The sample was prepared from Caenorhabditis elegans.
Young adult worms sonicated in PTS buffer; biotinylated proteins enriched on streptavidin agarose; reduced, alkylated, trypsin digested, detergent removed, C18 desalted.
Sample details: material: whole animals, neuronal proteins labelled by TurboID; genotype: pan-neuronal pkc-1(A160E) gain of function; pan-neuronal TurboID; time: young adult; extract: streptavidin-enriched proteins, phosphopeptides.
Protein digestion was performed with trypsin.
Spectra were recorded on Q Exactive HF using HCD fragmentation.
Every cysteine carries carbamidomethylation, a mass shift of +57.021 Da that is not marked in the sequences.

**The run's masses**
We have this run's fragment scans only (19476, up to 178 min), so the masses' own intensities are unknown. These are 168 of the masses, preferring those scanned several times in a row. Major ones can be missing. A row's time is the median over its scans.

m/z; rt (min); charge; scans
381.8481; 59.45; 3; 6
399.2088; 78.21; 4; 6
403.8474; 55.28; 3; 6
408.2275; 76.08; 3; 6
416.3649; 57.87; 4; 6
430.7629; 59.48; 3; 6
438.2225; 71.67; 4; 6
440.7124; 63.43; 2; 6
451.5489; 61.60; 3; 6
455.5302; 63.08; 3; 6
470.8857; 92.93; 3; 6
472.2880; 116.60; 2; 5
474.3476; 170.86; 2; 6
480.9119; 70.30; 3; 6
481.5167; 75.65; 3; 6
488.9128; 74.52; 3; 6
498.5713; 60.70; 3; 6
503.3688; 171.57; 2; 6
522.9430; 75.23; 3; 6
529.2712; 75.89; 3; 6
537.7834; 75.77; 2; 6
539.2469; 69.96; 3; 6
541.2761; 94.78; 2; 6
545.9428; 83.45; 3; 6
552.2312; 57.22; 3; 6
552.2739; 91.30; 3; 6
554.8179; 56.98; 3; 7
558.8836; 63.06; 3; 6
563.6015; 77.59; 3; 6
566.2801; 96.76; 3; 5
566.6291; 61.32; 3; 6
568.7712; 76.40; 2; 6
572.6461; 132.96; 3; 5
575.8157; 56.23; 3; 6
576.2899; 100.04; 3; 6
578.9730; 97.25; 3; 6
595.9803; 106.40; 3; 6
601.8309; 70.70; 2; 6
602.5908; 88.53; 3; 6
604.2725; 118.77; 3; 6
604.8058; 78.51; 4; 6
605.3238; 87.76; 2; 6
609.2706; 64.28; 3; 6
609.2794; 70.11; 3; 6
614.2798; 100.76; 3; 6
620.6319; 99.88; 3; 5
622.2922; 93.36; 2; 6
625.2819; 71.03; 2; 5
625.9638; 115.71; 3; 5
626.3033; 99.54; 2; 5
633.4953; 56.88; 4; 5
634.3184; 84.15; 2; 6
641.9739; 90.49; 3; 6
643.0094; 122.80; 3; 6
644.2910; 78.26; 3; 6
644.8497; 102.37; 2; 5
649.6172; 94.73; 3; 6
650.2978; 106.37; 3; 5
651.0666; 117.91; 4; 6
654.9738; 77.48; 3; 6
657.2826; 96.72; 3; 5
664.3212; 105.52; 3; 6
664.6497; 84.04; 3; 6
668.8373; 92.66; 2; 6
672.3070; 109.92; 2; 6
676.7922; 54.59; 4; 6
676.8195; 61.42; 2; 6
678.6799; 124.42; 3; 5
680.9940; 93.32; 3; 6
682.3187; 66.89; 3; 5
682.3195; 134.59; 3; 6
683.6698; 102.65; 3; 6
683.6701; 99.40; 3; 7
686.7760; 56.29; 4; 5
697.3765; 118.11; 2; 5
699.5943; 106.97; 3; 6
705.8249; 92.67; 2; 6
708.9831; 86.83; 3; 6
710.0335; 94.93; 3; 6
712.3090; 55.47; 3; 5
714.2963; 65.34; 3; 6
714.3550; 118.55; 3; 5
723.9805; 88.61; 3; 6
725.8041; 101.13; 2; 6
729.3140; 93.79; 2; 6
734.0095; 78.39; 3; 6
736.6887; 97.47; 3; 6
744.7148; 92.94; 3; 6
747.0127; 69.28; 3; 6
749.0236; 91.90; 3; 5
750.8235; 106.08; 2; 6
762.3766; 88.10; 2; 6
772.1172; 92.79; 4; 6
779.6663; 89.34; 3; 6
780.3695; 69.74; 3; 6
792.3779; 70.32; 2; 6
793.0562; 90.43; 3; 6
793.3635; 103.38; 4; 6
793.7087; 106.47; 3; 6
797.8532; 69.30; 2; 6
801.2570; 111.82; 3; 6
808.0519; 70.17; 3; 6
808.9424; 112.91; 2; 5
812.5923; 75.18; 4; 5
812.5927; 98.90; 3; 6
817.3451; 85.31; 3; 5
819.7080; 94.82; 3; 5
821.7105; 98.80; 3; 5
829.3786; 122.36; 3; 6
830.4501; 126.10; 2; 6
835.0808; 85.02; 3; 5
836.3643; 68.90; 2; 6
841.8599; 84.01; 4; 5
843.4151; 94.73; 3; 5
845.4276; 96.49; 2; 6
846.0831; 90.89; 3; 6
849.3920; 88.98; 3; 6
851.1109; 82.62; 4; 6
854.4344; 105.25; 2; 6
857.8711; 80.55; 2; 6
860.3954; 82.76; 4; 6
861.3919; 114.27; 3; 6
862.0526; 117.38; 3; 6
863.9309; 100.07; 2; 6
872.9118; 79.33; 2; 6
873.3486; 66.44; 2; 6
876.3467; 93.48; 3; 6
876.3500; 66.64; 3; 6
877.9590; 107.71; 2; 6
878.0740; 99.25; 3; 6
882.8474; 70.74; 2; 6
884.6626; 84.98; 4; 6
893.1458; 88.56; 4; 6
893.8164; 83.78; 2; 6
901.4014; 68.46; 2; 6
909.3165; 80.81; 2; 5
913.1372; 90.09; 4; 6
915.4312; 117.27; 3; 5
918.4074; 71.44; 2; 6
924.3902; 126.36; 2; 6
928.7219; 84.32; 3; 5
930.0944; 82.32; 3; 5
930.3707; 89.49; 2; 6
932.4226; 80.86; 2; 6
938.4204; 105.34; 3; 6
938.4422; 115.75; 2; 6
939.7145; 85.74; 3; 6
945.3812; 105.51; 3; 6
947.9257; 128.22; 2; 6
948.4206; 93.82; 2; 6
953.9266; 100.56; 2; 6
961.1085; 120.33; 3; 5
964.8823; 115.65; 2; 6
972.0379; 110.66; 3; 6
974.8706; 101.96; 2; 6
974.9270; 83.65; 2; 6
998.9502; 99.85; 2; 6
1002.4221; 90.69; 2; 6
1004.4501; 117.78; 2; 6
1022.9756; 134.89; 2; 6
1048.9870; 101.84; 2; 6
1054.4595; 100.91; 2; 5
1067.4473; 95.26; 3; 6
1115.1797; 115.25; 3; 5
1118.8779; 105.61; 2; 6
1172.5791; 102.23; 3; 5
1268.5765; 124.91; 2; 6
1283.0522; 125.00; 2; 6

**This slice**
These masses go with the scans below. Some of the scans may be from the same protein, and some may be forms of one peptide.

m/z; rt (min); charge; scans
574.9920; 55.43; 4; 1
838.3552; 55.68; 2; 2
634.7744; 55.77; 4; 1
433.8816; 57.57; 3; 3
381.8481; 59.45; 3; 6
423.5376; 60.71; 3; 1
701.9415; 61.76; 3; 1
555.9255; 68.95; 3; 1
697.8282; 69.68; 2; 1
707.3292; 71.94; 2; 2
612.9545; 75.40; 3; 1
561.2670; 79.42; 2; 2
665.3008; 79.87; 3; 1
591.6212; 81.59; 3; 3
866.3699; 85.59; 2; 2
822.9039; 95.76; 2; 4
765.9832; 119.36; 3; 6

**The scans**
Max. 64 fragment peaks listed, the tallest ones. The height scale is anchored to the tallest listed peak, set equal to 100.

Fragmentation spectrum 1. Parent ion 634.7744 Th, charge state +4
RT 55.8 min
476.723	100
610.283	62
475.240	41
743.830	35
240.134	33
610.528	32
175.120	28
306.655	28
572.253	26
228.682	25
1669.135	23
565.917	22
Sequences that fit:
1. [Gln->pyro-Glu]-QKDNQKPNDHSAAS[Phospho]PQDHYHR - 0.70
2. [Gln->pyro-Glu]-QKDNQKPNDHS[Phospho]AASPQDHYHR - 0.15
Too few site-determining ions to place the modification firmly.
Protein: Phorbol ester/diacylglycerol-binding protein unc-13 (unc-13, P27715)
Peak annotations, assuming the first:
- y7 2+, 476.723
- parent-H3PO4 4+, 610.283
- y3, 475.240
- b14-H3PO4 2+, 743.830
- b2, 240.134
- y1, 175.120
- y4 2+, 306.655

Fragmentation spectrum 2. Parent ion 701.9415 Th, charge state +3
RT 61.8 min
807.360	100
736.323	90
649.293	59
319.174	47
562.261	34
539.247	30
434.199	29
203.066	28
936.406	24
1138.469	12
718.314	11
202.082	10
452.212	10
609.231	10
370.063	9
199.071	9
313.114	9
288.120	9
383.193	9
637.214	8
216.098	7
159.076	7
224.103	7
Sequences that fit:
1. SDS[Phospho]PGLDSQNSEASSQDSGR - 0.95
Protein: KH domain-containing protein akap-1 (akap-1, Q09285)
Peak annotations:
- y8, 807.360
- y7, 736.323
- y6, 649.293
- y3, 319.174
- y5, 562.261
- b6-H3PO4, 539.247
- y4, 434.199
- b2, 203.066
- y9, 936.406
- y7-H2O, 718.314
- int(NS), 202.082
- a6, 609.231
- b3, 370.063
- int(SEA), 288.120
- int(PGLD), 383.193
- b6, 637.214
- int(SQ), 216.098
- int(AS), 159.076

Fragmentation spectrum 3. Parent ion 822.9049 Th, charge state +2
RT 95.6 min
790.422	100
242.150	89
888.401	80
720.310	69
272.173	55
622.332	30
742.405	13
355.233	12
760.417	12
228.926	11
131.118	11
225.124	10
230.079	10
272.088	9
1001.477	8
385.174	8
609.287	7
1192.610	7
Sequences that fit:
1. IQLSDSLPAPPSS[Phospho]PR - 0.85
Protein: S phase cyclin A-associated protein in the endoplasmic reticulum N-terminal domain-containing protein (scpr-1, G5EGE8)
Peak annotations:
- y8-H3PO4, 790.422
- b2, 242.150
- y8, 888.401
- y6, 720.310
- y2, 272.173
- y6-H3PO4, 622.332
- b3, 355.233
- b2-NH3, 225.124
- y9, 1001.477
- y12-H3PO4, 1192.610

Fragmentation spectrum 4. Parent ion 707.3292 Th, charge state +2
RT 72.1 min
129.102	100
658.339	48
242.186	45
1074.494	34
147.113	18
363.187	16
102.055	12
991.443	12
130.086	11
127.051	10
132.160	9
Sequences that fit:
1. KLT[Phospho]QELEESEK - 0.90
Protein: UNC93-like protein MFSD11 (CELE_ZK6.6, B1GRL2)
Peak annotations:
- y1-H2O, 129.102
- parent-H3PO4 2+, 658.339
- b2, 242.186
- y9-H3PO4, 1074.494
- y1, 147.113
- y3, 363.187
- imm. E, 102.055
- y8, 991.443
- y1-NH3, 130.086

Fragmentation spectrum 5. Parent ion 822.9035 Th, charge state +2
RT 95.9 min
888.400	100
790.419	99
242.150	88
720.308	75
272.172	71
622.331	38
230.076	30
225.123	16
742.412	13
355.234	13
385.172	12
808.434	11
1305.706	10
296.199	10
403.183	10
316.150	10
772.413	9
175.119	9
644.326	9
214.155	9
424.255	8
The same precursor as scan 3 and at about the same time. Shared peaks include scan 3's b2, b3, y2, y6 and y8.
Sequences that fit:
1. IQLSDSLPAPPSS[Phospho]PR - 0.90
2. IQLSDSLPAPPS[Phospho]SPR - 0.05
Too few site-determining ions to place the modification firmly.
Protein: S phase cyclin A-associated protein in the endoplasmic reticulum N-terminal domain-containing protein (scpr-1, G5EGE8)
Peak annotations, assuming the first:
- y8, 888.400
- y8-H3PO4, 790.419
- b2, 242.150
- y6, 720.308
- y2, 272.172
- y6-H3PO4, 622.331
- b2-NH3, 225.123
- b3, 355.234
- int(LSDS), 403.183
- int(LSD), 316.150
- y1, 175.119
- b6, 644.326
- a2, 214.155
- b4-H2O, 424.255

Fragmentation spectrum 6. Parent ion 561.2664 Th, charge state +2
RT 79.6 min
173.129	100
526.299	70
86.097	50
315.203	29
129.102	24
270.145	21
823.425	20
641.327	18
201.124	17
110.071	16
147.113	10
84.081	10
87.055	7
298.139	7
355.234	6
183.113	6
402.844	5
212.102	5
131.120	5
Sequences that fit:
1. SLS[Phospho]LDPNPAK - 0.95
Protein: Integrator complex subunit 11 (ints-11, Q9U3K2)
Peak annotations:
- a2, 173.129
- y5, 526.299
- imm. L/I, 86.097
- y3, 315.203
- y1-H2O, 129.102
- b3-H3PO4, 270.145
- y8-H3PO4, 823.425
- y6, 641.327
- b2, 201.124
- y1, 147.113
- imm. K-NH3, 84.081
- imm. N, 87.055
- b2-H2O, 183.113
- int(PN), 212.102

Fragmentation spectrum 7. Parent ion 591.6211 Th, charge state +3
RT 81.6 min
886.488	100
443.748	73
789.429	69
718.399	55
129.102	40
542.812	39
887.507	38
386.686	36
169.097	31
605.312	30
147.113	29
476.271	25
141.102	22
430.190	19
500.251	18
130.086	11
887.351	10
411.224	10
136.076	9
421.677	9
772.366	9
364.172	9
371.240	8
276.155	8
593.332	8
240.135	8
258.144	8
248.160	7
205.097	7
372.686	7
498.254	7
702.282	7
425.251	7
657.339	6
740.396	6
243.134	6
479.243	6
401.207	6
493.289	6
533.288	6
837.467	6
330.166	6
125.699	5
Sequences that fit:
1. KKS[Phospho]YDNAPALESLEK - 0.55
2. KKSY[Phospho]DNAPALESLEK - 0.40
Too few site-determining ions to place the modification firmly.
Protein: Probable 3',5'-cyclic phosphodiesterase pde-1 (pde-1, O18696)
Peak annotations, assuming the first:
- y8, 886.488
- y8 2+, 443.748
- y7, 789.429
- y6, 718.399
- b2 2+, 129.102
- int(AP), 169.097
- y5, 605.312
- y1, 147.113
- y4, 476.271
- int(AP-CO), 141.102
- y1-NH3, 130.086
- int(PALE), 411.224
- imm. Y, 136.076
- y2, 276.155
- int(APA), 240.135
- y2-H2O, 258.144
- int(PALES), 498.254
- b5, 702.282
- int(LE), 243.134
- b9-H3PO4 2+, 479.243
- int(LES), 330.166

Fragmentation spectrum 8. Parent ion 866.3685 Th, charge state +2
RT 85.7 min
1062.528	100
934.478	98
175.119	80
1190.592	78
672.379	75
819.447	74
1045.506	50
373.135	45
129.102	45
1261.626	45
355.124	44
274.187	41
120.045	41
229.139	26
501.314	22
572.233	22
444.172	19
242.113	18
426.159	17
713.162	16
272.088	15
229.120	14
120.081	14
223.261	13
Sequences that fit:
1. S[Phospho]DSTAQQDFGNNIVR - 0.50
2. SDS[Phospho]TAQQDFGNNIVR - 0.45
Too few site-determining ions to place the modification firmly.
Protein: Phorbol ester/diacylglycerol-binding protein unc-13 (unc-13, P27715)
Peak annotations, assuming the first:
- y9, 1062.528
- y8, 934.478
- y1, 175.119
- y10, 1190.592
- y6, 672.379
- y7, 819.447
- y9-NH3, 1045.506
- b4-H3PO4, 373.135
- y11, 1261.626
- y2, 274.187
- y4, 501.314
- b6-H3PO4, 572.233
- b5-H3PO4, 444.172
- b3-H3PO4, 272.088
- imm. F, 120.081

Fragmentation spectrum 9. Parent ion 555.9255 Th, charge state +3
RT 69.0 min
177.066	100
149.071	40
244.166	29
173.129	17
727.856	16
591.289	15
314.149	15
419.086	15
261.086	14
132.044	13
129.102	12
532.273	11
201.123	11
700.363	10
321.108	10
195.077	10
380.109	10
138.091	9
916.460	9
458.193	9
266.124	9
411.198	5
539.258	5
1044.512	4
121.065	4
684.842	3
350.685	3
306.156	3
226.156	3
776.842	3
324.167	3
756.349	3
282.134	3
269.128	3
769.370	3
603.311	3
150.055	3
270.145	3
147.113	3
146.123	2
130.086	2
Sequences that fit:
1. ISSVHQFS[Phospho]PASSNPK - 0.99
Protein: Adducin-related protein 1 (add-1, Q9U9K0)
Peak annotations:
- y2, 244.166
- a2, 173.129
- y14-H3PO4 2+, 727.856
- y11-H3PO4 2+, 591.289
- y1-H2O, 129.102
- y5, 532.273
- b2, 201.123
- y7, 700.363
- y9-H3PO4, 916.460
- int(SSVH), 411.198
- y10-H3PO4, 1044.512
- y7 2+, 350.685
- int(SVH-H2O), 306.156
- y2-H2O, 226.156
- y14 2+, 776.842
- int(SVH), 324.167
- y6, 603.311
- b3-H2O, 270.145
- y1, 147.113
- y1-NH3, 130.086

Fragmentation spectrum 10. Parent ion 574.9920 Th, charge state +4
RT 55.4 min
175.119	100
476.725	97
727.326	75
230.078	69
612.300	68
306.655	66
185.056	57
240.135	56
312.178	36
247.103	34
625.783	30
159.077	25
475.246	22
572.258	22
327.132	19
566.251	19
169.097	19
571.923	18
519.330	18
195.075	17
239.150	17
Sequences that fit:
1. DNQKPNDHSAAS[Phospho]PQDHYHR - 0.75
2. DNQKPNDHS[Phospho]AASPQDHYHR - 0.10
Too few site-determining ions to place the modification firmly.
Protein: Phorbol ester/diacylglycerol-binding protein unc-13 (unc-13, P27715)
Peak annotations, assuming the first:
- y1, 175.119
- y7 2+, 476.725
- y5, 727.326
- b2, 230.078
- y4, 612.300
- y4 2+, 306.655
- y2, 312.178
- y11-H3PO4 2+, 625.783
- int(SA), 159.077
- y3, 475.246
- int(PND), 327.132
- b5-NH3, 566.251

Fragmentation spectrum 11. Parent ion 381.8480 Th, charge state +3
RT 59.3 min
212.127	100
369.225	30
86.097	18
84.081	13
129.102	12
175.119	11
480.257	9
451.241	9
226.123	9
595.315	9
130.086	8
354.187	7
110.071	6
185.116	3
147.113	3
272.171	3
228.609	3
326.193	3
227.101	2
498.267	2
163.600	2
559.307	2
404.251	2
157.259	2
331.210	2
Sequences that fit:
1. RGAS[Phospho]PPEPPR - 0.99
Protein: Pharyngeal muscle protein 2 (phm-2, O62203)
Peak annotations:
- y3, 369.225
- y1, 175.119
- y4-H2O, 480.257
- b5-H3PO4, 451.241
- b5-H3PO4 2+, 226.123
- y5, 595.315
- b4-H3PO4, 354.187
- y3 2+, 185.116
- y2, 272.171
- y4, 498.267

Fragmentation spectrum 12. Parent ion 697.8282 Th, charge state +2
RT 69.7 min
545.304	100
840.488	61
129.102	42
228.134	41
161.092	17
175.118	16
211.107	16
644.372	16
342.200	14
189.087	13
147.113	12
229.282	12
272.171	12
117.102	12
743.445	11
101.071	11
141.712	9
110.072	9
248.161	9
Sequences that fit:
1. VQS[Phospho]CPVVPTTAR - 0.99
Protein: Sperm-Specific family, class S (sss-1, Q9XVP7)
Peak annotations:
- y5, 545.304
- y8, 840.488
- b2, 228.134
- y1, 175.118
- b2-NH3, 211.107
- y6, 644.372
- y7, 743.445
- imm. Q, 101.071

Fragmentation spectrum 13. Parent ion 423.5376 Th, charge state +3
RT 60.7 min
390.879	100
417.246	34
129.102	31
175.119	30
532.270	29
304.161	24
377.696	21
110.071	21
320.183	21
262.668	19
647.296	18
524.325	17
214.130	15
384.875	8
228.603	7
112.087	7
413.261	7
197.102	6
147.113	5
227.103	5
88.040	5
Sequences that fit:
1. GRLS[Phospho]KDDIER - 0.99
Protein: Heat shock protein hsp-1 (hsp-1, P09446)
Peak annotations:
- parent-H3PO4 3+, 390.879
- y3, 417.246
- y1, 175.119
- y4, 532.270
- y2, 304.161
- b7-H3PO4 2+, 377.696
- b6-H3PO4 2+, 320.183
- b5-H3PO4 2+, 262.668
- y5, 647.296
- b5-H3PO4, 524.325
- b2, 214.130
- imm. R-NH3, 112.087
- b2-NH3, 197.102
- imm. D, 88.040

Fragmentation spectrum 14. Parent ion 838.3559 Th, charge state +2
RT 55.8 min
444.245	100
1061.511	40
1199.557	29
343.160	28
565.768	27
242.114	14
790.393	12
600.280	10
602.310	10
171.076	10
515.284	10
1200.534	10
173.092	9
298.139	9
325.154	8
Sequences that fit:
1. ATSTSS[Phospho]PSSSTSAPAEK - 0.55
2. ATS[Phospho]TSSPSSSTSAPAEK - 0.25
Too few site-determining ions to place the modification firmly.
Protein: Probable arginine--tRNA ligase, cytoplasmic (rars-1, Q19825)
Peak annotations, assuming the first:
- y4, 444.245
- y11, 1061.511
- b4-H2O, 343.160
- y12-H3PO4 2+, 565.768
- b3-H2O, 242.114
- y8, 790.393
- y6, 602.310
- y5, 515.284
- b2, 173.092
- int(PAE), 298.139

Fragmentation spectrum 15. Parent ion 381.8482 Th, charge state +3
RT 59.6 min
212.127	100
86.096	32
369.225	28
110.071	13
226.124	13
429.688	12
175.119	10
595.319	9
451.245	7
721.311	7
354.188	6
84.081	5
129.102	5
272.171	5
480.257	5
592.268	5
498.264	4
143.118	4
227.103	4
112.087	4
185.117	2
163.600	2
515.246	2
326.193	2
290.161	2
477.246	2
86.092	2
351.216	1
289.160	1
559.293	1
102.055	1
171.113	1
Same precursor as scan 11 and at about the same time. The peaks in common include that scan's y1, y2, y3, y3 2+, y4 and y5.
Sequences that fit:
1. RGAS[Phospho]PPEPPR - 0.99
Protein: Pharyngeal muscle protein 2 (phm-2, O62203)
Peak annotations:
- y3, 369.225
- b5-H3PO4 2+, 226.124
- y1, 175.119
- y5, 595.319
- b5-H3PO4, 451.245
- b4-H3PO4, 354.188
- y2, 272.171
- y4-H2O, 480.257
- y4, 498.264
- imm. R-NH3, 112.087
- y3 2+, 185.117
- y3-H2O, 351.216
- y5-H2O 2+, 289.160
- imm. E, 102.055

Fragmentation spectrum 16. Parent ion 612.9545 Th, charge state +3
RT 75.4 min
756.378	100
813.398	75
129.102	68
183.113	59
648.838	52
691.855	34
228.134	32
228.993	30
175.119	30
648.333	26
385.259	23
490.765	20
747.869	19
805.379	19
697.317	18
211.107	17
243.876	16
Sequences that fit:
1. LNESSDIDRSPAS[Phospho]PLR - 0.55
2. LNESSDIDRS[Phospho]PASPLR - 0.35
Too few site-determining ions to place the modification firmly.
Protein: KH domain-containing protein akap-1 (akap-1, Q09285)
Peak annotations, assuming the first:
- y14-H3PO4 2+, 756.378
- y15-H3PO4 2+, 813.398
- y13-H3PO4 2+, 691.855
- b2, 228.134
- y1, 175.119
- y12-H3PO4 2+, 648.333
- y3, 385.259
- y9-H3PO4 2+, 490.765
- y14 2+, 805.379
- y12 2+, 697.317
- b2-NH3, 211.107

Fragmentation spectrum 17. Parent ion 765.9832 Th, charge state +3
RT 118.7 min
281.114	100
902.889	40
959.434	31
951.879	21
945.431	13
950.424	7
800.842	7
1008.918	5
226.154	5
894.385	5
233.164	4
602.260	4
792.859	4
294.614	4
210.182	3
Sequences that fit: none found

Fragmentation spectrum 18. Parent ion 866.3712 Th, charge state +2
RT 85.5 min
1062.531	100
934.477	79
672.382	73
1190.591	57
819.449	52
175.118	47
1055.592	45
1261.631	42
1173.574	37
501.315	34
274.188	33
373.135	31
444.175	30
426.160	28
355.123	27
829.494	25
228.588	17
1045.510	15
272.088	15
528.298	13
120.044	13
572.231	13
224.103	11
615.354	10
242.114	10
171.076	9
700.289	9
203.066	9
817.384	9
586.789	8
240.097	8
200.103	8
Sequences that fit:
1. SDS[Phospho]TAQQDFGNNIVR - 0.90
2. S[Phospho]DSTAQQDFGNNIVR - 0.05
Too few site-determining ions to place the modification firmly.
Protein: Phorbol ester/diacylglycerol-binding protein unc-13 (unc-13, P27715)
Peak annotations, assuming the first:
- y9, 1062.531
- y8, 934.477
- y6, 672.382
- y10, 1190.591
- y7, 819.449
- y1, 175.118
- y11, 1261.631
- y10-NH3, 1173.574
- y4, 501.315
- y2, 274.188
- b4-H3PO4, 373.135
- b5-H3PO4, 444.175
- y9-NH3, 1045.510
- b3-H3PO4, 272.088
- b6-H3PO4, 572.231
- y5, 615.354
- b7-H3PO4, 700.289
- b2, 203.066
- parent-H3PO4 2+, 817.384
- y10-H2O 2+, 586.789
- int(AQ), 200.103

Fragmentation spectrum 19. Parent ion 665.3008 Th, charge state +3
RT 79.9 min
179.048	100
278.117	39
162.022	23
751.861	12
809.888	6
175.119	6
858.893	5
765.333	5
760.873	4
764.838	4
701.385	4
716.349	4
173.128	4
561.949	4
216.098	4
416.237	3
Sequences that fit:
1. MKRPSFSSQTS[Phospho]QTAVVC - 0.15
2. MKRPSFSS[Phospho]QTSQTAVVC - 0.10
3. MKRPSFS[Phospho]SQTSQTAVVC - 0.10
4. MKRPS[Phospho]FSSQTSQTAVVC - 0.10
Too few site-determining ions to place the modification firmly.
Protein: KH domain-containing protein akap-1 (akap-1, Q09285), if the peptide is right
Peak annotations, assuming the first:
- y1, 179.048
- y2, 278.117
- b15-H3PO4 2+, 809.888
- b15 2+, 858.893
- b13-NH3 2+, 765.333
- b13-H2O 2+, 764.838
- int(SQ), 216.098
- b3, 416.237

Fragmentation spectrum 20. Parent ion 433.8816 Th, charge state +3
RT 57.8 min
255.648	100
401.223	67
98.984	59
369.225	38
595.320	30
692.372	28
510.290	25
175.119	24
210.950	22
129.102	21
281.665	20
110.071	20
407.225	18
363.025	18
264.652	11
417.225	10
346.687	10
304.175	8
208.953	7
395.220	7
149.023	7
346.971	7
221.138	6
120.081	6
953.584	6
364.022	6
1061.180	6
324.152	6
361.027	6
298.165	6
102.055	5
Relative to scan 15, the neutral mass is about 156.10 Da heavier. Recurring here: scan 15's y1, y3 and y5.
Sequences that fit:
1. RRGAS[Phospho]PPEPPR - 0.99
Protein: Pharyngeal muscle protein 2 (phm-2, O62203)
Peak annotations:
- b5-H3PO4 2+, 255.648
- parent-H3PO4 3+, 401.223
- y3, 369.225
- y5, 595.320
- y6, 692.372
- b5-H3PO4, 510.290
- y1, 175.119
- b8-H3PO4 2+, 417.225
- y6 2+, 346.687
- b6-H3PO4 2+, 304.175
- b4 2+, 221.138
- y5 2+, 298.165
- imm. E, 102.055

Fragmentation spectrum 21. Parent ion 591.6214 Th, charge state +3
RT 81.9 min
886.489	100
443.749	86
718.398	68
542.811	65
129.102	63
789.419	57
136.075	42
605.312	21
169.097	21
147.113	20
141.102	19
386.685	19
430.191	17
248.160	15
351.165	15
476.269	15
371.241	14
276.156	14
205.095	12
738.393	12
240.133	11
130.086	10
Sequences that fit:
1. KKS[Phospho]YDNAPALESLEK - 0.60
2. KKSY[Phospho]DNAPALESLEK - 0.40
Too few site-determining ions to place the modification firmly.
Protein: Probable 3',5'-cyclic phosphodiesterase pde-1 (pde-1, O18696)
Peak annotations, assuming the first:
- y8, 886.489
- y8 2+, 443.749
- y6, 718.398
- b2 2+, 129.102
- imm. Y, 136.075
- y5, 605.312
- int(AP), 169.097
- y1, 147.113
- int(AP-CO), 141.102
- y4, 476.269
- y2, 276.156
- int(APA), 240.133
- y1-NH3, 130.086

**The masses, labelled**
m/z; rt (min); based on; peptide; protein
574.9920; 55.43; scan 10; DNQKPNDHSAAS[Phospho]PQDHYHR (site uncertain); unc-13
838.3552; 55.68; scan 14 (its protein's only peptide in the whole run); ATSTSS[Phospho]PSSSTSAPAEK (site uncertain); rars-1 (rests on one peptide)
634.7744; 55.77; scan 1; [Gln->pyro-Glu]-QKDNQKPNDHSAAS[Phospho]PQDHYHR (site uncertain); unc-13
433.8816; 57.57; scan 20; RRGAS[Phospho]PPEPPR; phm-2
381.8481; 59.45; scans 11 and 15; RGAS[Phospho]PPEPPR; phm-2
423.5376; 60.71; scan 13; GRLS[Phospho]KDDIER; hsp-1
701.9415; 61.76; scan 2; SDS[Phospho]PGLDSQNSEASSQDSGR; akap-1
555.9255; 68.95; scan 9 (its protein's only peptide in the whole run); ISSVHQFS[Phospho]PASSNPK; add-1 (rests on one peptide)
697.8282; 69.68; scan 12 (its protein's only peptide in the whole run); VQS[Phospho]CPVVPTTAR; sss-1 (rests on one peptide)
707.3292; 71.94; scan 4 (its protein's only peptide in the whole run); KLT[Phospho]QELEESEK; UNC93-like protein MFSD11 (B1GRL2) (rests on one peptide)
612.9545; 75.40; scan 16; LNESSDIDRSPAS[Phospho]PLR (site uncertain); akap-1
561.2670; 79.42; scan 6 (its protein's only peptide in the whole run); SLS[Phospho]LDPNPAK; ints-11 (rests on one peptide)
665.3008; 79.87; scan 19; MKRPSFSSQTS[Phospho]QTAVVC (only a guess); akap-1, if the peptide is right
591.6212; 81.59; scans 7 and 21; KKS[Phospho]YDNAPALESLEK (site uncertain); pde-1
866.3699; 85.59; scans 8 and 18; SDS[Phospho]TAQQDFGNNIVR (site uncertain); unc-13
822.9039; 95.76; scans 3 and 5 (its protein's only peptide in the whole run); IQLSDSLPAPPSS[Phospho]PR (site uncertain); scpr-1 (rests on one peptide)
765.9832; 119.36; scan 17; unknown; -

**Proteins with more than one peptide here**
- Scans 1, 8, 10 and 18: 3 peptides of Phorbol ester/diacylglycerol-binding protein unc-13 (unc-13, P27715). These scans cover residues 542-577 of its 2155 residues.
- Scans 2 and 16: 2 peptides of KH domain-containing protein akap-1 (akap-1, Q09285). These scans cover residues 375-390 and 489-508 of its 867 residues. Scan 19 may belong here too.
- Scans 11, 15 and 20: 2 peptides of Pharyngeal muscle protein 2 (phm-2, O62203). These scans cover residues 734-744 of its 1073 residues.